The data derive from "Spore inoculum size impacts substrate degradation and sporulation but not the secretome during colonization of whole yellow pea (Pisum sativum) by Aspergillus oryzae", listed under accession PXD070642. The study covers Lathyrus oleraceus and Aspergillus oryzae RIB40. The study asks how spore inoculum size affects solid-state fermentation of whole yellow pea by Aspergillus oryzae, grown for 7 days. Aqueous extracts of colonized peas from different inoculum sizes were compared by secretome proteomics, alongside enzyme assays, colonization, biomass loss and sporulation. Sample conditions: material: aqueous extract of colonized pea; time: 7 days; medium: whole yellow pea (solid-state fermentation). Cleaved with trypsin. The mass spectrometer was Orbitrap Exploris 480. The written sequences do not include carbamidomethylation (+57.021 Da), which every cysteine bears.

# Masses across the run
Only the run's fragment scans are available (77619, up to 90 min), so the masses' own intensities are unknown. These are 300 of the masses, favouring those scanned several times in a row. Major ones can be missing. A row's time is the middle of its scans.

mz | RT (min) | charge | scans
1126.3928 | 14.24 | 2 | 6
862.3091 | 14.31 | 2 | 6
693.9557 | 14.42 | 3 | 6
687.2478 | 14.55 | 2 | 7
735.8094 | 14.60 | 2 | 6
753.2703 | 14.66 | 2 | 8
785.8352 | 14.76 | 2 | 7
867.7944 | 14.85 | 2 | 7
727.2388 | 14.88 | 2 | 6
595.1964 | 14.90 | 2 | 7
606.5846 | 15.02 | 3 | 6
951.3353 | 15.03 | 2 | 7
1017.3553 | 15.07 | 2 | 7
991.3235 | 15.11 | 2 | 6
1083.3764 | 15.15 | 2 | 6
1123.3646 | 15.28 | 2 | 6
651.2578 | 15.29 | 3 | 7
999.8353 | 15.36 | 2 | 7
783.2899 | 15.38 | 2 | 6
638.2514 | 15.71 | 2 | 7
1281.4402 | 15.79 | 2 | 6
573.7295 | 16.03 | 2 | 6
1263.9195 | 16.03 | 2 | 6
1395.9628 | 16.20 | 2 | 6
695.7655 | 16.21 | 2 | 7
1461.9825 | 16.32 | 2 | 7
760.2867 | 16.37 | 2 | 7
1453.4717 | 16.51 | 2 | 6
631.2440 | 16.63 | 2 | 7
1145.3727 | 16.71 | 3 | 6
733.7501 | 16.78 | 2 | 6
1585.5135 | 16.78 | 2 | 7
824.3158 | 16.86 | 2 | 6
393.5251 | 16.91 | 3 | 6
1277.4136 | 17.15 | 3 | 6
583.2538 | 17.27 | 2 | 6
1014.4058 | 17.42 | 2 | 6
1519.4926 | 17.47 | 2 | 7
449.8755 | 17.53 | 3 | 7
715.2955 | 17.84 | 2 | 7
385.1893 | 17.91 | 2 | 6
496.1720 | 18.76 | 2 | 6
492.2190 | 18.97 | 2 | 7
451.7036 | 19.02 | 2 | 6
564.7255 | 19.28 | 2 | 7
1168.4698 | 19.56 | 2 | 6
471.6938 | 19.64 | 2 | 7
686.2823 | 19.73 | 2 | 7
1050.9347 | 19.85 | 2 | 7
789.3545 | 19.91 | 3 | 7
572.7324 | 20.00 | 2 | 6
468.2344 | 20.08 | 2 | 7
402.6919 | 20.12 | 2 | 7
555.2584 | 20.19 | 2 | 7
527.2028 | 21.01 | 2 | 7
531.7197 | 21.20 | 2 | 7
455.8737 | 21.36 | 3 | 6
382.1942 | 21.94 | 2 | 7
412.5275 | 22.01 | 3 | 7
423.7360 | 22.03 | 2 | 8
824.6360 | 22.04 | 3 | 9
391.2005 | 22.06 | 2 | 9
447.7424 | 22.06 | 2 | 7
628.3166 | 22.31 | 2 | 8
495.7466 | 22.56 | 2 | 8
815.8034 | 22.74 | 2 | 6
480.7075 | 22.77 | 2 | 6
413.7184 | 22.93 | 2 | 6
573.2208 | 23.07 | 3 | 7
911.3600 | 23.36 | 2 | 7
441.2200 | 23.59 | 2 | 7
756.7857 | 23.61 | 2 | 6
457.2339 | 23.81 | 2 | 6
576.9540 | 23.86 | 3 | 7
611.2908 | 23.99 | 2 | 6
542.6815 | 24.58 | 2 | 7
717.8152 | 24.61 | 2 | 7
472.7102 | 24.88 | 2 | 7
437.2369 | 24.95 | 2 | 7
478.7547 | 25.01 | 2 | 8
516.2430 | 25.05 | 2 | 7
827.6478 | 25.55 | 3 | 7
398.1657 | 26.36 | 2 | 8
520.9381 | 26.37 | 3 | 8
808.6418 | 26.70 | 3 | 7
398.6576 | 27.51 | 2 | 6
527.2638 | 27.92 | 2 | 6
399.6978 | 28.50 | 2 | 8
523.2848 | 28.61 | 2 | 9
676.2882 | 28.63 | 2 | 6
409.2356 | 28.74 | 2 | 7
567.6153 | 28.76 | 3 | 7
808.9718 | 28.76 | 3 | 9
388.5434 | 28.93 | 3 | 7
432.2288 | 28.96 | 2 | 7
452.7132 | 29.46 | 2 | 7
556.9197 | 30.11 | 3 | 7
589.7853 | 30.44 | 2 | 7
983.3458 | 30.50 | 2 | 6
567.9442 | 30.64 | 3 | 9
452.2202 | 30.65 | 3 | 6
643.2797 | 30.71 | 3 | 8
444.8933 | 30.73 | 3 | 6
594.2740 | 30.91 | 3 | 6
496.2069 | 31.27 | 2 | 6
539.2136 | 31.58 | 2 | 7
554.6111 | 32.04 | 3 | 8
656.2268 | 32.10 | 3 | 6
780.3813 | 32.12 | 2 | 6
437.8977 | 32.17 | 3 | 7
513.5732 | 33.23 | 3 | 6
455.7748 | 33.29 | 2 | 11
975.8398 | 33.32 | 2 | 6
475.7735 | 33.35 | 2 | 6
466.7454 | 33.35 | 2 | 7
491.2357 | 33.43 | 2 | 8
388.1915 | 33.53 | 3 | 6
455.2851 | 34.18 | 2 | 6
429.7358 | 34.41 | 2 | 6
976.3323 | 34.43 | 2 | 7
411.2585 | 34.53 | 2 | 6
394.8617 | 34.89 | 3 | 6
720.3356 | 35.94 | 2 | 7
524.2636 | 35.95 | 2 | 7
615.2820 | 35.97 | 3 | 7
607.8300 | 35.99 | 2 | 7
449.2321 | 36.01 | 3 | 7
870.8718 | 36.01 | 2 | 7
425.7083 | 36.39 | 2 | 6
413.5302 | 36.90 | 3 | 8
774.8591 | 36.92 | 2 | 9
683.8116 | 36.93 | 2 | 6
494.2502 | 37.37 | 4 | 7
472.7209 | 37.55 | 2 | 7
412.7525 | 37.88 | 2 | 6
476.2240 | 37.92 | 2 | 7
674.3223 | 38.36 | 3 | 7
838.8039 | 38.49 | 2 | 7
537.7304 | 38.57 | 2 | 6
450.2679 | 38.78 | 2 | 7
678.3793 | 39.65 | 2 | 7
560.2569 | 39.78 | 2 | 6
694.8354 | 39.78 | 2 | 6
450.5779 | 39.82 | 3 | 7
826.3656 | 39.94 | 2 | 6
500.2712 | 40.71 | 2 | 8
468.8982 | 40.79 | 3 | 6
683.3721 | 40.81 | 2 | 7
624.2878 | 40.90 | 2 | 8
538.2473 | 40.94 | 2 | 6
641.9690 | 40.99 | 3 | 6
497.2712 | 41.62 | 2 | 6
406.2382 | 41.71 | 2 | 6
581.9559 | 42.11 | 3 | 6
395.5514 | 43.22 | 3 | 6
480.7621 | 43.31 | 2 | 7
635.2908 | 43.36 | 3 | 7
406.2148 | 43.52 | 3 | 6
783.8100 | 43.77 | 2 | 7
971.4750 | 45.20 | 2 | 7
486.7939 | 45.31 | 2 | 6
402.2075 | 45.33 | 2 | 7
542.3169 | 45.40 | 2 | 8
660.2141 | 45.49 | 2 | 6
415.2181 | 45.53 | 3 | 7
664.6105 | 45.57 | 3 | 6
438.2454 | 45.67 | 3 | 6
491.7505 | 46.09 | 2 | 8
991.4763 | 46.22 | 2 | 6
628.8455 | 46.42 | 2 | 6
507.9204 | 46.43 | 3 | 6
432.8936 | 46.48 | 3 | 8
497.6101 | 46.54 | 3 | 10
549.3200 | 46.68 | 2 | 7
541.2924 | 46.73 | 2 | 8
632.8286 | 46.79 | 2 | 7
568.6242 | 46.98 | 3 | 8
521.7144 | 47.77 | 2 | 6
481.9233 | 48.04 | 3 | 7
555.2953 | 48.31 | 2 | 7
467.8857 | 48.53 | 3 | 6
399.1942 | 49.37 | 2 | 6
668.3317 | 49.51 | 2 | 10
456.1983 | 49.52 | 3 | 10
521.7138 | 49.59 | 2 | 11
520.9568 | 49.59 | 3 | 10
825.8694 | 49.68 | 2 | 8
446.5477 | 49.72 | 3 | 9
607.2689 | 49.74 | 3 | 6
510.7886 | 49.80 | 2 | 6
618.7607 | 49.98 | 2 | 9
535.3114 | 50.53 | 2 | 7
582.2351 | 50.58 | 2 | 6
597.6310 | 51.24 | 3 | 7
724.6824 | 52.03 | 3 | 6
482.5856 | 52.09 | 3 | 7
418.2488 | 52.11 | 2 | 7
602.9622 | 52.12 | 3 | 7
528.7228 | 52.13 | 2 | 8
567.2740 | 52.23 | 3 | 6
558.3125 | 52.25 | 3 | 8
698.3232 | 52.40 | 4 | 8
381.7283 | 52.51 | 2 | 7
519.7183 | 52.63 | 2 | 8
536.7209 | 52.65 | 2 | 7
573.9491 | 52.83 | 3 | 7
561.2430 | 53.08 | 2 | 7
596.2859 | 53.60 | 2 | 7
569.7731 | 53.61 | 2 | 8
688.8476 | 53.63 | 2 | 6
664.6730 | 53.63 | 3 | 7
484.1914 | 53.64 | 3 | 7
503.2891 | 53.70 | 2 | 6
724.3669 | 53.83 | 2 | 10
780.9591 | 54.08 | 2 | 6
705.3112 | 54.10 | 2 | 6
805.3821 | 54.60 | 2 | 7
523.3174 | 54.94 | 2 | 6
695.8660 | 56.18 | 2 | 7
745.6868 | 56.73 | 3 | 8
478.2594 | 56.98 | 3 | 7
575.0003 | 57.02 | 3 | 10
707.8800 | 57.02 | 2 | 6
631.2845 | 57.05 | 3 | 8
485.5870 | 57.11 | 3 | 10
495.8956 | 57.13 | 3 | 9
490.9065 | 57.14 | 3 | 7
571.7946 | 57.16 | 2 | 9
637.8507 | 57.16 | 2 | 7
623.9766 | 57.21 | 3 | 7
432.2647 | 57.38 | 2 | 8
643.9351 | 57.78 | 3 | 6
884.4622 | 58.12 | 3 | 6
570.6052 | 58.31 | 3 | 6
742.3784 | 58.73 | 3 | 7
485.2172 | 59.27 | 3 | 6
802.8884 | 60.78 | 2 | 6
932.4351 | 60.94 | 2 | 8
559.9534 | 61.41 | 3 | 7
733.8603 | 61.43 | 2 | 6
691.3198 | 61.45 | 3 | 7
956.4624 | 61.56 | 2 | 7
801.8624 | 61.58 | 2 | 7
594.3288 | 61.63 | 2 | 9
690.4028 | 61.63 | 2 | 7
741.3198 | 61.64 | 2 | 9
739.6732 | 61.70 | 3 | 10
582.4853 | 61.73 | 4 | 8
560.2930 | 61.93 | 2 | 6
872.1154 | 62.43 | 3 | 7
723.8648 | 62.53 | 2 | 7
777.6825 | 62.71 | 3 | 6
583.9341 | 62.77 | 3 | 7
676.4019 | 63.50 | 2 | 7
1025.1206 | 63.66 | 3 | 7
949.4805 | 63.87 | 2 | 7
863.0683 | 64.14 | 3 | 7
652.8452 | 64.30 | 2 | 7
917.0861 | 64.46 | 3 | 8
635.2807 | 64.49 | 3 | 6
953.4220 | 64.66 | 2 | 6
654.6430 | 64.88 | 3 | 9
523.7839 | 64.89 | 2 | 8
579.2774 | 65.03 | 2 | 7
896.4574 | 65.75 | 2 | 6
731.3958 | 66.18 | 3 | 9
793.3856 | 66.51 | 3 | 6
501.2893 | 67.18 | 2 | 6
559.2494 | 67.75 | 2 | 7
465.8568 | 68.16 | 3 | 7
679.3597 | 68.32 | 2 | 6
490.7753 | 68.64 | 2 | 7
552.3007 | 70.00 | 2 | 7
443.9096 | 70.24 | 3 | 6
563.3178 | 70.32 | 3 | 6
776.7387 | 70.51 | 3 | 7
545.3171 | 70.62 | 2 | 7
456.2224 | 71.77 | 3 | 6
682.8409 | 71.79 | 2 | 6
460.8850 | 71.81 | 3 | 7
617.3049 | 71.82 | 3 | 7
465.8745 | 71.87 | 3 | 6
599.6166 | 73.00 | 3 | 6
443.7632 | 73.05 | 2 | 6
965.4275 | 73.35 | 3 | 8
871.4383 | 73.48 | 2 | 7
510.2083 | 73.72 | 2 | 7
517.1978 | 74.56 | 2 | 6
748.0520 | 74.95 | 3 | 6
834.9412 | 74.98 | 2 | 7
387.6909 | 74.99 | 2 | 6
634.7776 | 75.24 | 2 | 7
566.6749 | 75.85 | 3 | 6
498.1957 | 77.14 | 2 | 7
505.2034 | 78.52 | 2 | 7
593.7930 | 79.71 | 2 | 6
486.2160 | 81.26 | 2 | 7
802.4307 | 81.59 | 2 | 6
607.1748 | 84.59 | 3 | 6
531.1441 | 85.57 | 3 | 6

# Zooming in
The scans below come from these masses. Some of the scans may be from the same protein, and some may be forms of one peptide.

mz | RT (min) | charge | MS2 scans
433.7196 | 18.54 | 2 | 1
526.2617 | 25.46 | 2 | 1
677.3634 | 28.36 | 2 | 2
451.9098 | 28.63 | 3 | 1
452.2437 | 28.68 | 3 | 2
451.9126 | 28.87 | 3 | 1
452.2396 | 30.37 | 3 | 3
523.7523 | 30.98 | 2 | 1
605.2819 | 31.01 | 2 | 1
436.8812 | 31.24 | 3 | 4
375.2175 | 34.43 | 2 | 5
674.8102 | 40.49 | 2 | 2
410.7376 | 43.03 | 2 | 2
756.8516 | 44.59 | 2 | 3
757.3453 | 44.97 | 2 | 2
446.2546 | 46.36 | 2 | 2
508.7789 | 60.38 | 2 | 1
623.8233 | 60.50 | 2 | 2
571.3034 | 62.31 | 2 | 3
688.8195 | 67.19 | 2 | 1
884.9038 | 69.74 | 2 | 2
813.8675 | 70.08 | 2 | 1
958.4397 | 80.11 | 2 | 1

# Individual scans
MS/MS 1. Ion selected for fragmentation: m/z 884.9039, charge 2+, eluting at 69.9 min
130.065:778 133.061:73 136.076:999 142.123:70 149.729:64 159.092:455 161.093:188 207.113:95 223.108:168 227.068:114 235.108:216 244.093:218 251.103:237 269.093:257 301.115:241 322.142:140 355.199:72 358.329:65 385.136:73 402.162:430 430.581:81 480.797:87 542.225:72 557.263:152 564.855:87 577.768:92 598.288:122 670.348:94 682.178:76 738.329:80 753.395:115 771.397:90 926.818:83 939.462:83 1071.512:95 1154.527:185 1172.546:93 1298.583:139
Best hit: DQGTPVSASDLTWSYAA
Confidence in the match: 0.90
Peak identities:
130.065 778 unknown
133.061 73 unknown
136.076 999 immonium Y
142.123 70 unknown
149.729 64 unknown
159.092 455 immonium W
161.093 188 y2
207.113 95 internal YA-28
223.108 168 internal SY-28
227.068 114 b2-17
235.108 216 internal YA
244.093 218 b2
251.103 237 internal SY
269.093 257 unknown
301.115 241 b3
322.142 140 internal SYA
355.199 72 internal GTPV
358.329 65 unknown
385.136 73 b4-17
402.162 430 b4
430.581 81 unknown
480.797 87 unknown
542.225 72 unknown
557.263 152 unknown
564.855 87 unknown
577.768 92 unknown
598.288 122 b6
670.348 94 unknown
682.178 76 unknown
738.329 80 b8-18
753.395 115 unknown
771.397 90 unknown
926.818 83 unknown
939.462 83 unknown
1071.512 95 b11
1154.527 185 b12-18
1172.546 93 b12
1298.583 139 unknown

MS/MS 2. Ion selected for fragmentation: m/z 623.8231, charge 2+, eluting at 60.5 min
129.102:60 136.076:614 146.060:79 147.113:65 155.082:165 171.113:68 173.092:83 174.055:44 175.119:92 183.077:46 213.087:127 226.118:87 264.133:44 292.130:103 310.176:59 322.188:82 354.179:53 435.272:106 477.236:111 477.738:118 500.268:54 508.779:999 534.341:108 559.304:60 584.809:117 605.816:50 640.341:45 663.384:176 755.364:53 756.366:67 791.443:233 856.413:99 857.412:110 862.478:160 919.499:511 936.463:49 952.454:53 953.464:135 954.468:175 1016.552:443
Best hit: (+42.01)-STPGAQEVLFR
Confidence in the match: 0.99
Peak identities:
129.102 60 unknown
136.076 614 unknown
146.060 79 unknown
147.113 65 unknown
155.082 165 internal PG
171.113 68 unknown
173.092 83 unknown
174.055 44 unknown
175.119 92 y1
183.077 46 unknown
213.087 127 b2-18
226.118 87 internal PGA
264.133 44 unknown
292.130 103 unknown
310.176 59 unknown
322.188 82 y2
354.179 53 internal PGAQ
435.272 106 y3
477.236 111 unknown
477.738 118 unknown
500.268 54 y9-17(2+)
508.779 999 y9(2+)
534.341 108 y4
559.304 60 y10(2+)
584.809 117 unknown
605.816 50 unknown
640.341 45 unknown
663.384 176 y5
755.364 53 unknown
756.366 67 unknown
791.443 233 y6
856.413 99 unknown
857.412 110 unknown
862.478 160 y7
919.499 511 y8
936.463 49 unknown
952.454 53 unknown
953.464 135 unknown
954.468 175 unknown
1016.552 443 y9

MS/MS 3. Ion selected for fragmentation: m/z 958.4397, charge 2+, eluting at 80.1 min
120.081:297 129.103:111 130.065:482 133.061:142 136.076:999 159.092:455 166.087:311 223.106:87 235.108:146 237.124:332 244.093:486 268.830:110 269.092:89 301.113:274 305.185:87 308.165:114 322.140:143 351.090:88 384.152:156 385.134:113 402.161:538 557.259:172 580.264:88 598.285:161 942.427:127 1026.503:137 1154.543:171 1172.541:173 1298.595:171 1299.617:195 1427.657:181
Against scan 1, this peptide measures about 147.07 Da heavier. Recurring here: scan 1's b2, b3, b4, b6 and b12. Moved by the same mass: scan 1's y2 to 308.165 (y3 here).
Best hit: DQGTPVSASDLTWSYAAF
Confidence in the match: 0.90
Peak identities:
120.081 297 immonium F
129.103 111 unknown
130.065 482 unknown
133.061 142 unknown
136.076 999 immonium Y
159.092 455 immonium W
166.087 311 y1
223.106 87 unknown
235.108 146 internal YA
237.124 332 y2
244.093 486 b2
268.830 110 unknown
269.092 89 unknown
301.113 274 b3
305.185 87 unknown
308.165 114 y3
322.140 143 internal SYA
351.090 88 unknown
384.152 156 b4-18
385.134 113 b4-17
402.161 538 b4
557.259 172 internal PVSASD
580.264 88 b6-18
598.285 161 b6
942.427 127 unknown
1026.503 137 unknown
1154.543 171 b12-18
1172.541 173 b12
1298.595 171 unknown
1299.617 195 unknown
1427.657 181 b14-18

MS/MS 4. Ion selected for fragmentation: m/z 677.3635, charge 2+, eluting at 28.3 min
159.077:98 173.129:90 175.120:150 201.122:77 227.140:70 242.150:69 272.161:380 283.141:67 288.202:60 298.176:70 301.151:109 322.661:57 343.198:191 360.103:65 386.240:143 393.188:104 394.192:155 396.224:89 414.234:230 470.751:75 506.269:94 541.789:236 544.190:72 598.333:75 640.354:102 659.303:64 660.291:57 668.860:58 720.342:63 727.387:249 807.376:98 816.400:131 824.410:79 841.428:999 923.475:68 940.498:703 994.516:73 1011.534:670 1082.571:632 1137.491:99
Best hit: TGIAAVNSTNHLR
Confidence in the match: 0.99
Peak identities:
159.077 98 b2
173.129 90 unknown
175.120 150 y1
201.122 77 unknown
227.140 70 unknown
242.150 69 internal GIA
272.161 380 b3
283.141 67 internal VNS-18
288.202 60 y2
298.176 70 unknown
301.151 109 internal VNS
322.661 57 unknown
343.198 191 b4
360.103 65 unknown
386.240 143 a5
393.188 104 unknown
394.192 155 unknown
396.224 89 b5-18
414.234 230 b5
470.751 75 y8(2+)
506.269 94 y9(2+)
541.789 236 y10(2+)
544.190 72 unknown
598.333 75 y11(2+)
640.354 102 y5
659.303 64 unknown
660.291 57 unknown
668.860 58 p-17(2+)
720.342 63 unknown
727.387 249 y6
807.376 98 unknown
816.400 131 unknown
824.410 79 y7-17
841.428 999 y7
923.475 68 y8-17
940.498 703 y8
994.516 73 y9-17
1011.534 670 y9
1082.571 632 y10
1137.491 99 unknown

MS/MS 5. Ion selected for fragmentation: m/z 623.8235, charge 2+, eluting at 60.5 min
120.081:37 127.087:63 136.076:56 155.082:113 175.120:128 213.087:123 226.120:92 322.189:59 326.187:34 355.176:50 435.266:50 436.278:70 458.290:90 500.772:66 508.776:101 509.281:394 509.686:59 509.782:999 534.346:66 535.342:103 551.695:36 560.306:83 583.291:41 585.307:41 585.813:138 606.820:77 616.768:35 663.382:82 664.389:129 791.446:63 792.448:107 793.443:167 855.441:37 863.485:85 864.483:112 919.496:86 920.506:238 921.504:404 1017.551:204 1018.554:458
The same precursor as scan 2 and at about the same time. Recurring here: that scan's y1, y2, y3, y4, y5, y6, y8 and y9(2+).
Best hit: (+42.01)-STPGAQEVLFR
Confidence in the match: 0.90
Peak identities:
120.081 37 immonium F
127.087 63 unknown
136.076 56 unknown
155.082 113 unknown
175.120 128 y1
213.087 123 b2-18
226.120 92 unknown
322.189 59 y2
326.187 34 unknown
355.176 50 unknown
435.266 50 y3
436.278 70 unknown
458.290 90 unknown
500.772 66 unknown
508.776 101 y9(2+)
509.281 394 unknown
509.686 59 unknown
509.782 999 unknown
534.346 66 y4
535.342 103 unknown
551.695 36 unknown
560.306 83 unknown
583.291 41 unknown
585.307 41 unknown
585.813 138 unknown
606.820 77 unknown
616.768 35 unknown
663.382 82 y5
664.389 129 unknown
791.446 63 y6
792.448 107 unknown
793.443 167 unknown
855.441 37 unknown
863.485 85 unknown
864.483 112 unknown
919.496 86 y8
920.506 238 unknown
921.504 404 unknown
1017.551 204 unknown
1018.554 458 unknown

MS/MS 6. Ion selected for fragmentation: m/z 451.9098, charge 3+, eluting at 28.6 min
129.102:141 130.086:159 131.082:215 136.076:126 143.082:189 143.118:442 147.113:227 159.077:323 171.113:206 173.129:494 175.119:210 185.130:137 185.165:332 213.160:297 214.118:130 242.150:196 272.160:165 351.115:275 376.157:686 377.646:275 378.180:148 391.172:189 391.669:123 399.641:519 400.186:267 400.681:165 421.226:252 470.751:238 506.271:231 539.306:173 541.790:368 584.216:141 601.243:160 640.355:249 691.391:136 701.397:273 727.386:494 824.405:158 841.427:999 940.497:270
Same neutral mass as scan 4, in a different charge state and at about the same time. Recurring here: scan 4's y1, y5, y6, y7, y8, y8(2+), y9(2+) and y10(2+).
Best hit: TGIAAVNSTNHLR
Confidence in the match: 0.99
Peak identities:
129.102 141 unknown
130.086 159 unknown
131.082 215 a2
136.076 126 unknown
143.082 189 unknown
143.118 442 unknown
147.113 227 unknown
159.077 323 b2
171.113 206 unknown
173.129 494 unknown
175.119 210 y1
185.130 137 unknown
185.165 332 unknown
213.160 297 unknown
214.118 130 unknown
242.150 196 internal GIA
272.160 165 b3
351.115 275 unknown
376.157 686 unknown
377.646 275 unknown
378.180 148 unknown
391.172 189 unknown
391.669 123 unknown
399.641 519 unknown
400.186 267 unknown
400.681 165 unknown
421.226 252 unknown
470.751 238 y8(2+)
506.271 231 y9(2+)
539.306 173 y4
541.790 368 y10(2+)
584.216 141 unknown
601.243 160 unknown
640.355 249 y5
691.391 136 unknown
701.397 273 unknown
727.386 494 y6
824.405 158 y7-17
841.427 999 y7
940.497 270 y8

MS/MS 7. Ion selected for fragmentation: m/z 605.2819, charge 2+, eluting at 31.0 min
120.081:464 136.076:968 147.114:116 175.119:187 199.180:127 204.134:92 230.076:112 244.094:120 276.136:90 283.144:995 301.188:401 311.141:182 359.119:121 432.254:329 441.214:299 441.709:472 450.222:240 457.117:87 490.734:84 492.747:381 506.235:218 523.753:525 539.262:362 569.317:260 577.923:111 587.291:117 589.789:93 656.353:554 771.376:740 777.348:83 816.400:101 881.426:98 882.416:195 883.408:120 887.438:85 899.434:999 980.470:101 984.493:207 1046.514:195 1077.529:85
Best hit: YFQDSHGSIR
Confidence in the match: 0.99
Peak identities:
120.081 464 immonium F
136.076 968 immonium Y
147.114 116 unknown
175.119 187 y1
199.180 127 unknown
204.134 92 unknown
230.076 112 unknown
244.094 120 internal QD
276.136 90 internal FQ
283.144 995 a2
301.188 401 unknown
311.141 182 b2
359.119 121 unknown
432.254 329 y4
441.214 299 y8-18(2+)
441.709 472 y8-17(2+)
450.222 240 y8(2+)
457.117 87 unknown
490.734 84 unknown
492.747 381 unknown
506.235 218 unknown
523.753 525 y9(2+)
539.262 362 unknown
569.317 260 y5
577.923 111 unknown
587.291 117 unknown
589.789 93 unknown
656.353 554 y6
771.376 740 y7
777.348 83 unknown
816.400 101 unknown
881.426 98 y8-18
882.416 195 y8-17
883.408 120 unknown
887.438 85 unknown
899.434 999 y8
980.470 101 unknown
984.493 207 unknown
1046.514 195 y9
1077.529 85 unknown

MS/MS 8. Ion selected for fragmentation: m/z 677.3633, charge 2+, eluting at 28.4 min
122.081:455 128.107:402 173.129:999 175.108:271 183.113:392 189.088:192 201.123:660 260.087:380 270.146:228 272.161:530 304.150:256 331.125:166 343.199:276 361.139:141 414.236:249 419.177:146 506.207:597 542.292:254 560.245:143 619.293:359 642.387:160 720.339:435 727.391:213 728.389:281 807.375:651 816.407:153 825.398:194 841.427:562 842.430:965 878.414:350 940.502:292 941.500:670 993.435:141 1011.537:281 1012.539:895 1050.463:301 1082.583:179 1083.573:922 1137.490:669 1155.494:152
Same precursor as scan 4 and at about the same time. The peaks in common include scan 4's b3, b4, b5, y6, y7, y8, y9 and y10.
Best hit: TGIAAVNSTNHLR
Confidence in the match: 0.90
Peak identities:
122.081 455 unknown
128.107 402 unknown
173.129 999 unknown
175.108 271 unknown
183.113 392 unknown
189.088 192 unknown
201.123 660 unknown
260.087 380 unknown
270.146 228 unknown
272.161 530 b3
304.150 256 unknown
331.125 166 unknown
343.199 276 b4
361.139 141 unknown
414.236 249 b5
419.177 146 unknown
506.207 597 unknown
542.292 254 unknown
560.245 143 unknown
619.293 359 unknown
642.387 160 unknown
720.339 435 unknown
727.391 213 y6
728.389 281 unknown
807.375 651 unknown
816.407 153 unknown
825.398 194 unknown
841.427 562 y7
842.430 965 unknown
878.414 350 unknown
940.502 292 y8
941.500 670 unknown
993.435 141 unknown
1011.537 281 y9
1012.539 895 unknown
1050.463 301 unknown
1082.583 179 y10
1083.573 922 unknown
1137.490 669 unknown
1155.494 152 unknown

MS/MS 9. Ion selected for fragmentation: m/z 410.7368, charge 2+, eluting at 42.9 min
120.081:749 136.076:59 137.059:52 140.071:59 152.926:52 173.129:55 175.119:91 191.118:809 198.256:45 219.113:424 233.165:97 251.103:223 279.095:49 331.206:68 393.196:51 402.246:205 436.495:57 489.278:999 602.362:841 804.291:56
Best hit: AFLSAVGR
Confidence in the match: 0.99
Peak identities:
120.081 749 immonium F
136.076 59 unknown
137.059 52 unknown
140.071 59 unknown
152.926 52 unknown
173.129 55 unknown
175.119 91 y1
191.118 809 a2
198.256 45 unknown
219.113 424 b2
233.165 97 unknown
251.103 223 unknown
279.095 49 unknown
331.206 68 y3
393.196 51 unknown
402.246 205 y4
436.495 57 unknown
489.278 999 y5
602.362 841 y6
804.291 56 unknown

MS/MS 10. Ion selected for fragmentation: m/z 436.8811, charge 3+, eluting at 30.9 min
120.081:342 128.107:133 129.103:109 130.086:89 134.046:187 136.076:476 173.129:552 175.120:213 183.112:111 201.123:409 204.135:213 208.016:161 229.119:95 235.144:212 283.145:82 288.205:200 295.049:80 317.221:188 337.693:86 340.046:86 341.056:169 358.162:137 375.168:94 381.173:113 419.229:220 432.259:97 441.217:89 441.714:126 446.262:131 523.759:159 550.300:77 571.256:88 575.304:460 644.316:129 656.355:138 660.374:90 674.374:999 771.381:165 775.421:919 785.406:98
Compared with scan 7, this peptide measures about 99.07 Da heavier. The peaks in common include scan 7's y1, y4, y6, y7 and y9(2+).
Best hit: VYFQDSHGSIR
Confidence in the match: 0.99
Peak identities:
120.081 342 immonium F
128.107 133 unknown
129.103 109 unknown
130.086 89 unknown
134.046 187 unknown
136.076 476 immonium Y
173.129 552 unknown
175.120 213 y1
183.112 111 unknown
201.123 409 unknown
204.135 213 unknown
208.016 161 unknown
229.119 95 unknown
235.144 212 a2
283.145 82 unknown
288.205 200 y2
295.049 80 unknown
317.221 188 unknown
337.693 86 unknown
340.046 86 unknown
341.056 169 unknown
358.162 137 unknown
375.168 94 unknown
381.173 113 unknown
419.229 220 unknown
432.259 97 y4
441.217 89 y8-18(2+)
441.714 126 y8-17(2+)
446.262 131 unknown
523.759 159 y9(2+)
550.300 77 unknown
571.256 88 unknown
575.304 460 unknown
644.316 129 unknown
656.355 138 y6
660.374 90 unknown
674.374 999 unknown
771.381 165 y7
775.421 919 unknown
785.406 98 unknown
Another precursor seems to contribute: VTVEEIGK (2+, m/z 437.75): b2 201.123, y2 204.135, y3 317.221, y4 446.262, y5 575.304, y6 674.374, y7 775.421

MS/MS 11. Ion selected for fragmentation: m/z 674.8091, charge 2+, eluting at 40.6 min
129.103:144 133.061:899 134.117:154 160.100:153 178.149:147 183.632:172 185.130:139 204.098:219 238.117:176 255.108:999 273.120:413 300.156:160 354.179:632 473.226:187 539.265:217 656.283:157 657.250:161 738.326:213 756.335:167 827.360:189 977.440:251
Best hit: NGTVPASWGSSTAN
Confidence in the match: 0.90
Peak identities:
129.103 144 unknown
133.061 899 y1
134.117 154 unknown
160.100 153 unknown
178.149 147 unknown
183.632 172 unknown
185.130 139 unknown
204.098 219 y2
238.117 176 unknown
255.108 999 b3-18
273.120 413 b3
300.156 160 unknown
354.179 632 b4-18
473.226 187 unknown
539.265 217 unknown
656.283 157 unknown
657.250 161 unknown
738.326 213 unknown
756.335 167 unknown
827.360 189 unknown
977.440 251 y10

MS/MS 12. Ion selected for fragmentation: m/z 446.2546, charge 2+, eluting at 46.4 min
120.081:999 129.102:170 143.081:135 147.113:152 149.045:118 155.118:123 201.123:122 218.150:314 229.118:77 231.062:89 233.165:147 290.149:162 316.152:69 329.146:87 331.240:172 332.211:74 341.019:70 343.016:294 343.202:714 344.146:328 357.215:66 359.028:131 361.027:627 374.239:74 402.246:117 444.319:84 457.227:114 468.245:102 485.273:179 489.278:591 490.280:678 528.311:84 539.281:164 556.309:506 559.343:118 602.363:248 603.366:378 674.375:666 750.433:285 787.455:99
Against scan 9, this peptide measures about 71.04 Da heavier. Shared peaks include that scan's y4, y5 and y6. Shifted by that mass: scan 9's b2 to 290.149 (b3 here).
Best hit: AAFLSAVGR
Confidence in the match: 0.98
Peak identities:
120.081 999 immonium F
129.102 170 unknown
143.081 135 b2
147.113 152 unknown
149.045 118 unknown
155.118 123 unknown
201.123 122 unknown
218.150 314 unknown
229.118 77 unknown
231.062 89 unknown
233.165 147 unknown
290.149 162 b3
316.152 69 unknown
329.146 87 unknown
331.240 172 unknown
332.211 74 unknown
341.019 70 unknown
343.016 294 unknown
343.202 714 unknown
344.146 328 unknown
357.215 66 unknown
359.028 131 unknown
361.027 627 unknown
374.239 74 unknown
402.246 117 y4
444.319 84 unknown
457.227 114 unknown
468.245 102 unknown
485.273 179 unknown
489.278 591 y5
490.280 678 unknown
528.311 84 unknown
539.281 164 unknown
556.309 506 unknown
559.343 118 unknown
602.363 248 y6
603.366 378 unknown
674.375 666 unknown
750.433 285 unknown
787.455 99 unknown

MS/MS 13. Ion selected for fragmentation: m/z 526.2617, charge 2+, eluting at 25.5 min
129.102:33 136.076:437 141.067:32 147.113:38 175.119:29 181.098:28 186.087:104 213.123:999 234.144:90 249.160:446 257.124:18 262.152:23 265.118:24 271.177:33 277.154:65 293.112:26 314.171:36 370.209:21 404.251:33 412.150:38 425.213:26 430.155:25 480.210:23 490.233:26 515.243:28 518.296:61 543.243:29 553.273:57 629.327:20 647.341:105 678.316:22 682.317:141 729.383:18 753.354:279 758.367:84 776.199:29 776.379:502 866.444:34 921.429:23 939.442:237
Best hit: GGALAEQYSR
Confidence in the match: 0.99
Peak identities:
129.102 33 unknown
136.076 437 immonium Y
141.067 32 unknown
147.113 38 unknown
175.119 29 y1
181.098 28 unknown
186.087 104 b3
213.123 999 unknown
234.144 90 unknown
249.160 446 unknown
257.124 18 unknown
262.152 23 y2
265.118 24 unknown
271.177 33 unknown
277.154 65 unknown
293.112 26 unknown
314.171 36 internal LAE
370.209 21 b5
404.251 33 unknown
412.150 38 unknown
425.213 26 y3
430.155 25 unknown
480.210 23 unknown
490.233 26 unknown
515.243 28 unknown
518.296 61 unknown
543.243 29 unknown
553.273 57 y4
629.327 20 unknown
647.341 105 unknown
678.316 22 unknown
682.317 141 y5
729.383 18 unknown
753.354 279 y6
758.367 84 unknown
776.199 29 unknown
776.379 502 unknown
866.444 34 y7
921.429 23 unknown
939.442 237 unknown

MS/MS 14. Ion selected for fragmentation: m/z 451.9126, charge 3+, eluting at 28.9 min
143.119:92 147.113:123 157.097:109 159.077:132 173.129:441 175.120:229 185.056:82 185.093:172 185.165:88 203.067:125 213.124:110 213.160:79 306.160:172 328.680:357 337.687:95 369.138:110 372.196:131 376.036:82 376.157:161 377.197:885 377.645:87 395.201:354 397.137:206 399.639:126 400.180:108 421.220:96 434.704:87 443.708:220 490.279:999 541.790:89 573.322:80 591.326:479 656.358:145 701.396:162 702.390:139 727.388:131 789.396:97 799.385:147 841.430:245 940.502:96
Same neutral mass as scan 4, in a different charge state. Recurring here: scan 4's b2, y1, y6, y7, y8 and y10(2+).
Best hit: TGIAAVNSTNHLR
Confidence in the match: 0.90
Peak identities:
143.119 92 unknown
147.113 123 unknown
157.097 109 unknown
159.077 132 b2
173.129 441 unknown
175.120 229 y1
185.056 82 unknown
185.093 172 unknown
185.165 88 unknown
203.067 125 unknown
213.124 110 unknown
213.160 79 unknown
306.160 172 unknown
328.680 357 unknown
337.687 95 unknown
369.138 110 unknown
372.196 131 unknown
376.036 82 unknown
376.157 161 unknown
377.197 885 unknown
377.645 87 unknown
395.201 354 unknown
397.137 206 unknown
399.639 126 unknown
400.180 108 unknown
421.220 96 y7(2+)
434.704 87 unknown
443.708 220 unknown
490.279 999 unknown
541.790 89 y10(2+)
573.322 80 unknown
591.326 479 unknown
656.358 145 unknown
701.396 162 unknown
702.390 139 unknown
727.388 131 y6
789.396 97 unknown
799.385 147 unknown
841.430 245 y7
940.502 96 y8

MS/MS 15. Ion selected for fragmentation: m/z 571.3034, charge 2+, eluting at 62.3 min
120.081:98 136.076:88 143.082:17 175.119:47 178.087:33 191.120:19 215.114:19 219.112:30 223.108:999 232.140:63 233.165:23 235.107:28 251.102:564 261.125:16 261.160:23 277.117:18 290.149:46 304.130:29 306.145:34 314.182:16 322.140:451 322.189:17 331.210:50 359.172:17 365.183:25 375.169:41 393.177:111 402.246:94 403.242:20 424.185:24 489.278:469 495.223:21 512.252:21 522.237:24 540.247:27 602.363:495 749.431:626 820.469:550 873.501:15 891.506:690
Against scan 12, this peptide measures about 250.10 Da heavier. The peaks in common include that scan's y4, y5 and y6. Moved by the same mass: scan 12's b2 to 393.177 (b4 here), b3 to 540.247 (b5 here).
Best hit: SYAAFLSAVGR
Confidence in the match: 0.99
Peak identities:
120.081 98 immonium F
136.076 88 immonium Y
143.082 17 internal AA
175.119 47 y1
178.087 33 unknown
191.120 19 internal AF-28
215.114 19 y2-17
219.112 30 internal AF
223.108 999 a2
232.140 63 y2
233.165 23 internal FL-28
235.107 28 internal YA
251.102 564 b2
261.125 16 unknown
261.160 23 internal FL
277.117 18 unknown
290.149 46 internal AAF
304.130 29 b3-18
306.145 34 internal YAA
314.182 16 y3-17
322.140 451 b3
322.189 17 unknown
331.210 50 y3
359.172 17 unknown
365.183 25 a4
375.169 41 b4-18
393.177 111 b4
402.246 94 y4
403.242 20 unknown
424.185 24 unknown
489.278 469 y5
495.223 21 unknown
512.252 21 a5
522.237 24 b5-18
540.247 27 b5
602.363 495 y6
749.431 626 y7
820.469 550 y8
873.501 15 y9-18
891.506 690 y9

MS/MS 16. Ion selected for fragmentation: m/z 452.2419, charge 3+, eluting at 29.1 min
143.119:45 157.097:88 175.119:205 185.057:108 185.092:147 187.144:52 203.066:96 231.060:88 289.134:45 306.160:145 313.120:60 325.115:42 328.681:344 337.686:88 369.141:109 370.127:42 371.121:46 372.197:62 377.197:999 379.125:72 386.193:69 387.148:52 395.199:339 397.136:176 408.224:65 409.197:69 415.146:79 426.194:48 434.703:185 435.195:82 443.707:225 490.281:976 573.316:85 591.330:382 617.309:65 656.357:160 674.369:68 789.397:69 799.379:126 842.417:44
Best hit: TGIAAVNSTN(+0.98)HLR
Confidence in the match: 0.15
Other possibilities: TGIAAVN(+0.98)STNHLR (0.10)
Localization is not certain.
Peak identities, taking the likeliest candidate:
143.119 45 unknown
157.097 88 unknown
175.119 205 y1
185.057 108 unknown
185.092 147 unknown
187.144 52 unknown
203.066 96 unknown
231.060 88 unknown
289.134 45 unknown
306.160 145 unknown
313.120 60 unknown
325.115 42 unknown
328.681 344 unknown
337.686 88 unknown
369.141 109 unknown
370.127 42 unknown
371.121 46 unknown
372.197 62 unknown
377.197 999 unknown
379.125 72 unknown
386.193 69 unknown
387.148 52 unknown
395.199 339 unknown
397.136 176 unknown
408.224 65 unknown
409.197 69 unknown
415.146 79 unknown
426.194 48 unknown
434.703 185 unknown
435.195 82 unknown
443.707 225 unknown
490.281 976 unknown
573.316 85 unknown
591.330 382 unknown
617.309 65 unknown
656.357 160 unknown
674.369 68 unknown
789.397 69 unknown
799.379 126 unknown
842.417 44 y7

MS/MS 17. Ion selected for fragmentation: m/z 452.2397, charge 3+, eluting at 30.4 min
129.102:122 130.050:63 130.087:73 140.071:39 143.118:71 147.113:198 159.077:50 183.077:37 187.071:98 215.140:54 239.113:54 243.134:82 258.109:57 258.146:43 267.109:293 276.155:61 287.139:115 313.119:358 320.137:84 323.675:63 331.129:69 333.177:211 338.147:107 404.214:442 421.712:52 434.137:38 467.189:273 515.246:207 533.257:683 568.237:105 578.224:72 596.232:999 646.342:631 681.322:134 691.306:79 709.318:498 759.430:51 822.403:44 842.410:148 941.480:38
Best hit: HEAEVSKAVADAK
Confidence in the match: 0.80
Peak identities:
129.102 122 y1-18
130.050 63 unknown
130.087 73 y1-17
140.071 39 unknown
143.118 71 unknown
147.113 198 y1
159.077 50 unknown
183.077 37 unknown
187.071 98 unknown
215.140 54 unknown
239.113 54 a2
243.134 82 unknown
258.109 57 internal ADA
258.146 43 unknown
267.109 293 b2
276.155 61 unknown
287.139 115 unknown
313.119 358 unknown
320.137 84 b3-18
323.675 63 unknown
331.129 69 unknown
333.177 211 y3
338.147 107 b3
404.214 442 y4
421.712 52 unknown
434.137 38 unknown
467.189 273 b4
515.246 207 unknown
533.257 683 unknown
568.237 105 unknown
578.224 72 unknown
596.232 999 unknown
646.342 631 unknown
681.322 134 unknown
691.306 79 unknown
709.318 498 unknown
759.430 51 unknown
822.403 44 unknown
842.410 148 unknown
941.480 38 unknown

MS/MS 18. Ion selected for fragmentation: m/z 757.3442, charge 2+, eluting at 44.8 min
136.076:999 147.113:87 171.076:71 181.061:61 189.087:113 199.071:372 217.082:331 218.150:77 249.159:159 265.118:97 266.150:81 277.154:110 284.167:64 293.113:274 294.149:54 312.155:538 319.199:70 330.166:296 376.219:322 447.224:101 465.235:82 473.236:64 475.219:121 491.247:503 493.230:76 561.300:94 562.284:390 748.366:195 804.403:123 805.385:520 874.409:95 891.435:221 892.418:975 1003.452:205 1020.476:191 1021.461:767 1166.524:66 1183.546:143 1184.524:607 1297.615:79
Best hit: ESLYESGWAN(+0.98)GTAK
Confidence in the match: 0.99
Peak identities:
136.076 999 immonium Y
147.113 87 y1
171.076 71 unknown
181.061 61 unknown
189.087 113 a2
199.071 372 b2-18
217.082 331 b2
218.150 77 y2
249.159 159 internal LY-28
265.118 97 internal YE-28
266.150 81 unknown
277.154 110 internal LY
284.167 64 unknown
293.113 274 internal YE
294.149 54 unknown
312.155 538 b3-18
319.199 70 y3
330.166 296 b3
376.219 322 y4
447.224 101 unknown
465.235 82 a4
473.236 64 y5-18
475.219 121 b4-18
491.247 503 y5
493.230 76 b4
561.300 94 unknown
562.284 390 y6
748.366 195 y7
804.403 123 unknown
805.385 520 y8
874.409 95 y9-18
891.435 221 unknown
892.418 975 y9
1003.452 205 y10-18
1020.476 191 unknown
1021.461 767 y10
1166.524 66 y11-18
1183.546 143 unknown
1184.524 607 y11
1297.615 79 y12

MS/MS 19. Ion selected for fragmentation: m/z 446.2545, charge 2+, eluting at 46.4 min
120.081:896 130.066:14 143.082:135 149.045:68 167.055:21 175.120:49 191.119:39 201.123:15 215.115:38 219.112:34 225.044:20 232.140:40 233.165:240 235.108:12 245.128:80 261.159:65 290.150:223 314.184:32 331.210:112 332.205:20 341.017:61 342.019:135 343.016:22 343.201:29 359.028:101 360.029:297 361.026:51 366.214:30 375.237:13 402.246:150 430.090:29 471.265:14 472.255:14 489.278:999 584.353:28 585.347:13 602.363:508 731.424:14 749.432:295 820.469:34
The same precursor as scan 12 and at about the same time. The peaks in common include that scan's b2, b3, y4, y5 and y6.
Best hit: AAFLSAVGR
Confidence in the match: 0.99
Peak identities:
120.081 896 immonium F
130.066 14 unknown
143.082 135 b2
149.045 68 unknown
167.055 21 unknown
175.120 49 y1
191.119 39 internal AF-28
201.123 15 internal LS
215.115 38 y2-17
219.112 34 internal AF
225.044 20 unknown
232.140 40 y2
233.165 240 internal FL-28
235.108 12 unknown
245.128 80 unknown
261.159 65 internal FL
290.150 223 b3
314.184 32 y3-17
331.210 112 y3
332.205 20 unknown
341.017 61 unknown
342.019 135 unknown
343.016 22 unknown
343.201 29 unknown
359.028 101 unknown
360.029 297 unknown
361.026 51 unknown
366.214 30 y7-18(2+)
375.237 13 unknown
402.246 150 y4
430.090 29 unknown
471.265 14 y5-18
472.255 14 b5-18
489.278 999 y5
584.353 28 y6-18
585.347 13 unknown
602.363 508 y6
731.424 14 y7-18
749.432 295 y7
820.469 34 y8

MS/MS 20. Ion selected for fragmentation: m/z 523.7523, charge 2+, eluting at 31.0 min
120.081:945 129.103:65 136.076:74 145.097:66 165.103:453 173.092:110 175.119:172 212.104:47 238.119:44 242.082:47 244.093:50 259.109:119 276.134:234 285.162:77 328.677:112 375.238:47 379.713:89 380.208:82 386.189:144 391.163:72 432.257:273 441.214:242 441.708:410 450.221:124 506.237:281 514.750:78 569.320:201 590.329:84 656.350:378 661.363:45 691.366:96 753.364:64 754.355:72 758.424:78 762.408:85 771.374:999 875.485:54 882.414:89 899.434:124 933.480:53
Relative to scan 7, the neutral mass is about 163.06 Da lighter. The peaks in common include that scan's y1, y4, y5, y6, y7, y8 and y8(2+).
Best hit: FQDSHGSIR
Confidence in the match: 0.99
Peak identities:
120.081 945 immonium F
129.103 65 unknown
136.076 74 unknown
145.097 66 unknown
165.103 453 unknown
173.092 110 unknown
175.119 172 y1
212.104 47 unknown
238.119 44 unknown
242.082 47 unknown
244.093 50 internal QD
259.109 119 b2-17
276.134 234 b2
285.162 77 y5(2+)
328.677 112 y6(2+)
375.238 47 y3
379.713 89 unknown
380.208 82 unknown
386.189 144 y7(2+)
391.163 72 b3
432.257 273 y4
441.214 242 y8-18(2+)
441.708 410 y8-17(2+)
450.221 124 y8(2+)
506.237 281 unknown
514.750 78 p-18(2+)
569.320 201 y5
590.329 84 unknown
656.350 378 y6
661.363 45 unknown
691.366 96 unknown
753.364 64 y7-18
754.355 72 y7-17
758.424 78 unknown
762.408 85 unknown
771.374 999 y7
875.485 54 unknown
882.414 89 y8-17
899.434 124 y8
933.480 53 unknown

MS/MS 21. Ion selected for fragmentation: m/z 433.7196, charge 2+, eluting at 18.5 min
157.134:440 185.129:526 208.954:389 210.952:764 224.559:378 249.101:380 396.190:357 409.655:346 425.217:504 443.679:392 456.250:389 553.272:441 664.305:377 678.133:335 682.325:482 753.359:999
Relative to scan 13, the neutral mass is about 185.08 Da lighter. Shared peaks include scan 13's y3, y4, y5 and y6. Moved by the same mass: that scan's b5 to 185.129 (b2 here).
Best hit: LAEQYSR
Confidence in the match: 0.99
Peak identities:
157.134 440 a2
185.129 526 b2
208.954 389 unknown
210.952 764 unknown
224.559 378 unknown
249.101 380 unknown
396.190 357 unknown
409.655 346 unknown
425.217 504 y3
443.679 392 unknown
456.250 389 unknown
553.272 441 y4
664.305 377 y5-18
678.133 335 unknown
682.325 482 y5
753.359 999 y6

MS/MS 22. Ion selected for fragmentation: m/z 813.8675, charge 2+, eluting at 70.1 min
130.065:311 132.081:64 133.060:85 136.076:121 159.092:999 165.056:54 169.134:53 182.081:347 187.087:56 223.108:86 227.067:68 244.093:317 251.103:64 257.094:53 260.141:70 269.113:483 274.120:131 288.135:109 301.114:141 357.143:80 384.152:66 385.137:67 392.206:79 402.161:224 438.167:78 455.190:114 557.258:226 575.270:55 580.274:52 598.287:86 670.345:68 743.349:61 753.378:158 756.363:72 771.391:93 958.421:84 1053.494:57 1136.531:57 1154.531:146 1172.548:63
Compared with scan 1, the neutral mass is about 142.07 Da lighter. Shared peaks include scan 1's b2, b3, b4, b6 and b12.
Best hit: DQGTPVSASDLTWSY
Confidence in the match: 0.99
Peak identities:
130.065 311 unknown
132.081 64 unknown
133.060 85 unknown
136.076 121 immonium Y
159.092 999 immonium W
165.056 54 unknown
169.134 53 unknown
182.081 347 y1
187.087 56 unknown
223.108 86 unknown
227.067 68 b2-17
244.093 317 b2
251.103 64 y2-18
257.094 53 unknown
260.141 70 internal TW-28
269.113 483 y2
274.120 131 internal WS
288.135 109 internal TW
301.114 141 b3
357.143 80 unknown
384.152 66 b4-18
385.137 67 b4-17
392.206 79 unknown
402.161 224 b4
438.167 78 unknown
455.190 114 y3
557.258 226 internal PVSASD
575.270 55 unknown
580.274 52 b6-18
598.287 86 b6
670.345 68 unknown
743.349 61 unknown
753.378 158 unknown
756.363 72 b8
771.391 93 unknown
958.421 84 b10
1053.494 57 b11-18
1136.531 57 unknown
1154.531 146 b12-18
1172.548 63 b12

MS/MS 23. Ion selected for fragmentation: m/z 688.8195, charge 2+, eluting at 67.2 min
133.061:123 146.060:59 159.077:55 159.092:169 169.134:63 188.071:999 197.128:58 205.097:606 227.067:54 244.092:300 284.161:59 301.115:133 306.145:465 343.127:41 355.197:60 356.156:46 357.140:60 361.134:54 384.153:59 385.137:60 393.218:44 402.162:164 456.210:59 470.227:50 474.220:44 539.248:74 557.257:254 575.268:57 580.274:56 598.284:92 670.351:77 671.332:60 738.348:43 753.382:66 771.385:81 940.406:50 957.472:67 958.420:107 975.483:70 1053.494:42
Against scan 22, this peptide measures about 250.10 Da lighter. Recurring here: scan 22's b2, b3, b4, b6 and b10. Shifted by that mass: that scan's y3 to 205.097 (y1 here).
Best hit: DQGTPVSASDLTW
Confidence in the match: 0.99
Peak identities:
133.061 123 unknown
146.060 59 unknown
159.077 55 internal GT
159.092 169 immonium W
169.134 63 internal PV-28
188.071 999 unknown
197.128 58 internal PV
205.097 606 y1
227.067 54 b2-17
244.092 300 b2
284.161 59 internal PVS
301.115 133 b3
306.145 465 y2
343.127 41 unknown
355.197 60 internal GTPV
356.156 46 unknown
357.140 60 unknown
361.134 54 internal SASD
384.153 59 b4-18
385.137 60 b4-17
393.218 44 unknown
402.162 164 b4
456.210 59 unknown
470.227 50 unknown
474.220 44 unknown
539.248 74 unknown
557.257 254 internal PVSASD
575.268 57 unknown
580.274 56 b6-18
598.284 92 b6
670.351 77 unknown
671.332 60 unknown
738.348 43 b8-18
753.382 66 unknown
771.385 81 unknown
940.406 50 b10-18
957.472 67 y9-18
958.420 107 b10
975.483 70 y9
1053.494 42 b11-18

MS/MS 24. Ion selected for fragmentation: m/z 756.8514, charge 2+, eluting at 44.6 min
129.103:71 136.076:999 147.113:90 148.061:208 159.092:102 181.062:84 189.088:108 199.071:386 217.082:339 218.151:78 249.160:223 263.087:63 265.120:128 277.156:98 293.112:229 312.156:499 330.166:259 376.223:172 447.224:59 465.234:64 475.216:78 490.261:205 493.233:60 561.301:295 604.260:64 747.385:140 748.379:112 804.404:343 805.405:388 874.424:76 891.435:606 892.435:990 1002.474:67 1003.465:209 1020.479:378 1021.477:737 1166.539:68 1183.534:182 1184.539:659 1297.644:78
Against scan 18, this peptide measures about 0.99 Da lighter. Shared peaks include that scan's b2, b3, b4, y1, y2 and y4. Moved by the same mass: scan 18's y5 to 490.261, y6 to 561.301, y7 to 747.385, y8 to 804.404, y9 to 891.435.
Best hit: ESLYESGWANGTAK
Confidence in the match: 0.99
Peak identities:
129.103 71 y1-18
136.076 999 immonium Y
147.113 90 y1
148.061 208 unknown
159.092 102 immonium W
181.062 84 unknown
189.088 108 a2
199.071 386 b2-18
217.082 339 b2
218.151 78 y2
249.160 223 internal LY-28
263.087 63 unknown
265.120 128 internal YE-28
277.156 98 internal LY
293.112 229 internal YE
312.156 499 b3-18
330.166 259 b3
376.223 172 y4
447.224 59 unknown
465.234 64 a4
475.216 78 b4-18
490.261 205 y5
493.233 60 b4
561.301 295 y6
604.260 64 b5-18
747.385 140 y7
748.379 112 unknown
804.404 343 y8
805.405 388 unknown
874.424 76 unknown
891.435 606 y9
892.435 990 unknown
1002.474 67 y10-18
1003.465 209 y10-17
1020.479 378 y10
1021.477 737 unknown
1166.539 68 unknown
1183.534 182 y11
1184.539 659 unknown
1297.644 78 unknown

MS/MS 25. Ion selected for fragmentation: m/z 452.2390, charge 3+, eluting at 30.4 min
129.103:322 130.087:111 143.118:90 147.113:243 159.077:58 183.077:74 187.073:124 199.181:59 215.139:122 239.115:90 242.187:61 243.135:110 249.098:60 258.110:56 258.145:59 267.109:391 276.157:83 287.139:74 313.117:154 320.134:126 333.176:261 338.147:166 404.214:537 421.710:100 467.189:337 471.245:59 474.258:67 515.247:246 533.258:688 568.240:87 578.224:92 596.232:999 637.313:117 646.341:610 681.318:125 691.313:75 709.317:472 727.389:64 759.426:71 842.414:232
Relative to scan 14, this peptide measures about 0.98 Da heavier. Recurring here: that scan's b2 and y6. Shifted by that mass, divided by the ion's charge: that scan's y7 to 842.414, y7(2+) to 421.710.
Best hit: TGIAAVN(+0.98)STNHLR
Confidence in the match: 0.60
Other possibilities: HEAEVSKAVADAK (0.10)
More than one peptide fits the precursor and some of the fragments.
Peak identities, taking the likeliest candidate:
129.103 322 unknown
130.087 111 unknown
143.118 90 unknown
147.113 243 unknown
159.077 58 b2
183.077 74 unknown
187.073 124 unknown
199.181 59 unknown
215.139 122 unknown
239.115 90 unknown
242.187 61 unknown
243.135 110 unknown
249.098 60 unknown
258.110 56 unknown
258.145 59 unknown
267.109 391 unknown
276.157 83 unknown
287.139 74 unknown
313.117 154 unknown
320.134 126 unknown
333.176 261 unknown
338.147 166 unknown
404.214 537 unknown
421.710 100 y7(2+)
467.189 337 unknown
471.245 59 y8(2+)
474.258 67 unknown
515.247 246 unknown
533.258 688 unknown
568.240 87 unknown
578.224 92 unknown
596.232 999 unknown
637.313 117 unknown
646.341 610 unknown
681.318 125 unknown
691.313 75 unknown
709.317 472 unknown
727.389 64 y6
759.426 71 unknown
842.414 232 y7

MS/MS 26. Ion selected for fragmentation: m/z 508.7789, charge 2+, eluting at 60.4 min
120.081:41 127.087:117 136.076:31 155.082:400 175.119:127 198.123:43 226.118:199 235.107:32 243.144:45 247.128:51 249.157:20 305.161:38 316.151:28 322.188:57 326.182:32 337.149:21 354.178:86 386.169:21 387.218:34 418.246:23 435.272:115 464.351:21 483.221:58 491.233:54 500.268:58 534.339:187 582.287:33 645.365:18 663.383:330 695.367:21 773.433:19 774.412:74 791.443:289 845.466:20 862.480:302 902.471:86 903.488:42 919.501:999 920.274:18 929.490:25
Relative to scan 2, this peptide measures about 230.09 Da lighter. Shared peaks include that scan's y1, y2, y3, y4, y5, y6, y7 and y8.
Best hit: PGAQEVLFR
Confidence in the match: 0.99
Peak identities:
120.081 41 immonium F
127.087 117 a2
136.076 31 unknown
155.082 400 b2
175.119 127 y1
198.123 43 a3
226.118 199 b3
235.107 32 unknown
243.144 45 unknown
247.128 51 unknown
249.157 20 unknown
305.161 38 y2-17
316.151 28 unknown
322.188 57 y2
326.182 32 a4
337.149 21 b4-17
354.178 86 b4
386.169 21 internal GAQE
387.218 34 y6-18(2+)
418.246 23 y3-17
435.272 115 y3
464.351 21 unknown
483.221 58 b5
491.233 54 unknown
500.268 58 p-17(2+)
534.339 187 y4
582.287 33 b6
645.365 18 unknown
663.383 330 y5
695.367 21 b7
773.433 19 y6-18
774.412 74 y6-17
791.443 289 y6
845.466 20 unknown
862.480 302 y7
902.471 86 y8-17
903.488 42 unknown
919.501 999 y8
920.274 18 unknown
929.490 25 unknown

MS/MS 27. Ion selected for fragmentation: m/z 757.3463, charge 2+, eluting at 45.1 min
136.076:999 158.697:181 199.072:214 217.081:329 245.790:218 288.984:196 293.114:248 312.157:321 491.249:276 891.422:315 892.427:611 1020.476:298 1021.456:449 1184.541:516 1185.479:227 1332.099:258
Same precursor as scan 18 and at about the same time. Shared peaks include scan 18's b2, y5, y9, y10 and y11.
Best hit: ESLYESGWAN(+0.98)GTAK
Confidence in the match: 0.80
Peak identities:
136.076 999 immonium Y
158.697 181 unknown
199.072 214 b2-18
217.081 329 b2
245.790 218 unknown
288.984 196 unknown
293.114 248 internal YE
312.157 321 b3-18
491.249 276 y5
891.422 315 unknown
892.427 611 y9
1020.476 298 unknown
1021.456 449 y10
1184.541 516 y11
1185.479 227 unknown
1332.099 258 unknown

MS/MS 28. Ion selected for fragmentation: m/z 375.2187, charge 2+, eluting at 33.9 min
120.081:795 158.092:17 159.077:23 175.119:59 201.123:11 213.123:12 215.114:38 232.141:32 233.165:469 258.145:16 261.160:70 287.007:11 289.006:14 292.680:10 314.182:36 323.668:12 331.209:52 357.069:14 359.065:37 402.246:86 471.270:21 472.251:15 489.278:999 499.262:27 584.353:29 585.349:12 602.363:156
Relative to scan 9, the neutral mass is about 71.04 Da lighter. Recurring here: that scan's y1, y3, y4, y5 and y6.
Best hit: FLSAVGR
Confidence in the match: 0.99
Peak identities:
120.081 795 immonium F
158.092 17 y1-17
159.077 23 internal SA
175.119 59 y1
201.123 11 internal LS
213.123 12 unknown
215.114 38 y2-17
232.141 32 y2
233.165 469 a2
258.145 16 internal SAV
261.160 70 b2
287.007 11 unknown
289.006 14 unknown
292.680 10 y6-18(2+)
314.182 36 y3-17
323.668 12 unknown
331.209 52 y3
357.069 14 unknown
359.065 37 unknown
402.246 86 y4
471.270 21 y5-18
472.251 15 y5-17
489.278 999 y5
499.262 27 unknown
584.353 29 y6-18
585.349 12 unknown
602.363 156 y6

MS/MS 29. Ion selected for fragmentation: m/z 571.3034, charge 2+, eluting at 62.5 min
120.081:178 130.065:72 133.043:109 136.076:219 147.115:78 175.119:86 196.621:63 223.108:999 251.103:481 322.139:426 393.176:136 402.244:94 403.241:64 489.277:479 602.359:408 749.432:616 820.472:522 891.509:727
The same precursor as scan 15 and at about the same time. The peaks in common include that scan's b4, y1, y4, y5, y6, y7, y8 and y9.
Best hit: SYAAFLSAVGR
Confidence in the match: 0.99
Peak identities:
120.081 178 immonium F
130.065 72 unknown
133.043 109 unknown
136.076 219 immonium Y
147.115 78 unknown
175.119 86 y1
196.621 63 unknown
223.108 999 a2
251.103 481 b2
322.139 426 b3
393.176 136 b4
402.244 94 y4
403.241 64 unknown
489.277 479 y5
602.359 408 y6
749.432 616 y7
820.472 522 y8
891.509 727 y9

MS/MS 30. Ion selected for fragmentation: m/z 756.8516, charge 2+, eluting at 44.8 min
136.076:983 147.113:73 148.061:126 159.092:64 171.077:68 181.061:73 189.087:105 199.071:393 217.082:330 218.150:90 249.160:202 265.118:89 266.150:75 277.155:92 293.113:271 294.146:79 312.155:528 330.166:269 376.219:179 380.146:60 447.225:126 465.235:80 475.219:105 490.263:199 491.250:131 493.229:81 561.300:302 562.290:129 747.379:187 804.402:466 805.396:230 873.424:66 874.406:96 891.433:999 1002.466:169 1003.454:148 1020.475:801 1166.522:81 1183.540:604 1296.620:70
Same precursor as scan 24 and at about the same time. The peaks in common include that scan's y4, y5, y6, y7, y8, y9, y10 and y11.
Best hit: ESLYESGWANGTAK
Confidence in the match: 0.99
Peak identities:
136.076 983 immonium Y
147.113 73 y1
148.061 126 unknown
159.092 64 immonium W
171.077 68 unknown
181.061 73 unknown
189.087 105 a2
199.071 393 b2-18
217.082 330 b2
218.150 90 y2
249.160 202 internal LY-28
265.118 89 internal YE-28
266.150 75 unknown
277.155 92 internal LY
293.113 271 internal YE
294.146 79 unknown
312.155 528 b3-18
330.166 269 b3
376.219 179 y4
380.146 60 internal YES
447.225 126 unknown
465.235 80 a4
475.219 105 b4-18
490.263 199 y5
491.250 131 unknown
493.229 81 b4
561.300 302 y6
562.290 129 unknown
747.379 187 y7
804.402 466 y8
805.396 230 unknown
873.424 66 y9-18
874.406 96 y9-17
891.433 999 y9
1002.466 169 y10-18
1003.454 148 y10-17
1020.475 801 y10
1166.522 81 y11-17
1183.540 604 y11
1296.620 70 y12

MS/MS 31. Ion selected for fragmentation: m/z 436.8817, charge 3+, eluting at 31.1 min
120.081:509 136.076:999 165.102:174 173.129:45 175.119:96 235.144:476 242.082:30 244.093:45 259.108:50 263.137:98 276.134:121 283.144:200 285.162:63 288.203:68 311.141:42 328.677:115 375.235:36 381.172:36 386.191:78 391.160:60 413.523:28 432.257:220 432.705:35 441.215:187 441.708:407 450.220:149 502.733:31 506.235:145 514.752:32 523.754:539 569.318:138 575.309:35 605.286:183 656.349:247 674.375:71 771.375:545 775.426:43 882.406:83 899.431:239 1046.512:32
The same precursor as scan 10 and at about the same time. The peaks in common include that scan's y1, y2, y4, y6, y7 and y9(2+).
Best hit: VYFQDSHGSIR
Confidence in the match: 0.99
Peak identities:
120.081 509 immonium F
136.076 999 immonium Y
165.102 174 unknown
173.129 45 unknown
175.119 96 y1
235.144 476 a2
242.082 30 unknown
244.093 45 internal QD
259.108 50 unknown
263.137 98 b2
276.134 121 internal FQ
283.144 200 internal YF-28
285.162 63 y5(2+)
288.203 68 y2
311.141 42 internal YF
328.677 115 y6(2+)
375.235 36 y3
381.172 36 unknown
386.191 78 y7(2+)
391.160 60 internal FQD
413.523 28 unknown
432.257 220 y4
432.705 35 unknown
441.215 187 y8-18(2+)
441.708 407 y8-17(2+)
450.220 149 y8(2+)
502.733 31 unknown
506.235 145 unknown
514.752 32 y9-18(2+)
523.754 539 y9(2+)
569.318 138 y5
575.309 35 unknown
605.286 183 y10(2+)
656.349 247 y6
674.375 71 unknown
771.375 545 y7
775.426 43 unknown
882.406 83 y8-17
899.431 239 y8
1046.512 32 unknown

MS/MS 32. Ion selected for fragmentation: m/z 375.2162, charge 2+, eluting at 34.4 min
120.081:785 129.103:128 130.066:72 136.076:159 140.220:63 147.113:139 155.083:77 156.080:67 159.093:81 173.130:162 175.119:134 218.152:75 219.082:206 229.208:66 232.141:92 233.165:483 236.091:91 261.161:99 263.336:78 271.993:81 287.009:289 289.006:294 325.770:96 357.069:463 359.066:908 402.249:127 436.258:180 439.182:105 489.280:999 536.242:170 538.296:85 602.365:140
The same precursor as scan 28 and at about the same time. Shared peaks include scan 28's b2, y1, y2, y4, y5 and y6.
Best hit: FLSAVGR
Confidence in the match: 0.98
Peak identities:
120.081 785 immonium F
129.103 128 unknown
130.066 72 unknown
136.076 159 unknown
140.220 63 unknown
147.113 139 unknown
155.083 77 unknown
156.080 67 unknown
159.093 81 unknown
173.130 162 unknown
175.119 134 y1
218.152 75 unknown
219.082 206 unknown
229.208 66 unknown
232.141 92 y2
233.165 483 a2
236.091 91 unknown
261.161 99 b2
263.336 78 unknown
271.993 81 unknown
287.009 289 unknown
289.006 294 unknown
325.770 96 unknown
357.069 463 unknown
359.066 908 unknown
402.249 127 y4
436.258 180 unknown
439.182 105 unknown
489.280 999 y5
536.242 170 unknown
538.296 85 unknown
602.365 140 y6

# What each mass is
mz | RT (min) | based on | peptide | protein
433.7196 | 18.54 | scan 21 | LAEQYSR | glucan 1,4-alpha-glucosidase (Q2ULP9)
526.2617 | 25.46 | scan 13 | GGALAEQYSR | glucan 1,4-alpha-glucosidase (Q2ULP9)
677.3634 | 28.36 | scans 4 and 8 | TGIAAVNSTNHLR | fleA
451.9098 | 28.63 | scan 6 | TGIAAVNSTNHLR | fleA
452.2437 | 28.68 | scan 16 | TGIAAVNSTN(+0.98)HLR (only a guess) | fleA, if the peptide is right
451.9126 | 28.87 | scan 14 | TGIAAVNSTNHLR | fleA
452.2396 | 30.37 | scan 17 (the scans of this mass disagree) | HEAEVSKAVADAK (uncertain) | -
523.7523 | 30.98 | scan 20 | FQDSHGSIR | fleA
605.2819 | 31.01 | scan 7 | YFQDSHGSIR | fleA
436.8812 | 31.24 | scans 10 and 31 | VYFQDSHGSIR | fleA
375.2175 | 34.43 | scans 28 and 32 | FLSAVGR | glucan 1,4-alpha-glucosidase (Q2ULP9)
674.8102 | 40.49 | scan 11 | NGTVPASWGSSTAN | glucan 1,4-alpha-glucosidase (Q2ULP9)
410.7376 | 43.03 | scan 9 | AFLSAVGR | glucan 1,4-alpha-glucosidase (Q2ULP9)
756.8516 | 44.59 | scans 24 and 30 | ESLYESGWANGTAK | fleA
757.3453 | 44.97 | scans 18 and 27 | ESLYESGWAN(+0.98)GTAK | fleA
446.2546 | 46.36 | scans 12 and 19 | AAFLSAVGR | glucan 1,4-alpha-glucosidase (Q2ULP9)
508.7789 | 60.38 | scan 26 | PGAQEVLFR | fleA
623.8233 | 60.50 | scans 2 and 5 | (+42.01)-STPGAQEVLFR | fleA
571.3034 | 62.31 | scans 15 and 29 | SYAAFLSAVGR | glucan 1,4-alpha-glucosidase (Q2ULP9)
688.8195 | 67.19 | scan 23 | DQGTPVSASDLTW | glucan 1,4-alpha-glucosidase (Q2ULP9)
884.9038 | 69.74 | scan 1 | DQGTPVSASDLTWSYAA | glucan 1,4-alpha-glucosidase (Q2ULP9)
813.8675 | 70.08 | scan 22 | DQGTPVSASDLTWSY | glucan 1,4-alpha-glucosidase (Q2ULP9)
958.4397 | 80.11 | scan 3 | DQGTPVSASDLTWSYAAF | glucan 1,4-alpha-glucosidase (Q2ULP9)

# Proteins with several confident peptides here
- Scans 1, 3, 9, 11, 12, 13, 15, 19, 21, 22, 23, 28, 29 and 32: 11 peptides of glucan 1,4-alpha-glucosidase (AO090003000321, Q2ULP9). These scans cover residues 422-455 and 457-470 of its 493 residues.
- Scans 2, 4, 5, 6, 7, 8, 10, 14, 18, 20, 24, 26, 30 and 31: 7 peptides of Fucose-specific lectin (fleA, Q2UNX8). These scans cover residues 2-50 of its 311 residues. Scans 16, 25 and 27 may belong here too.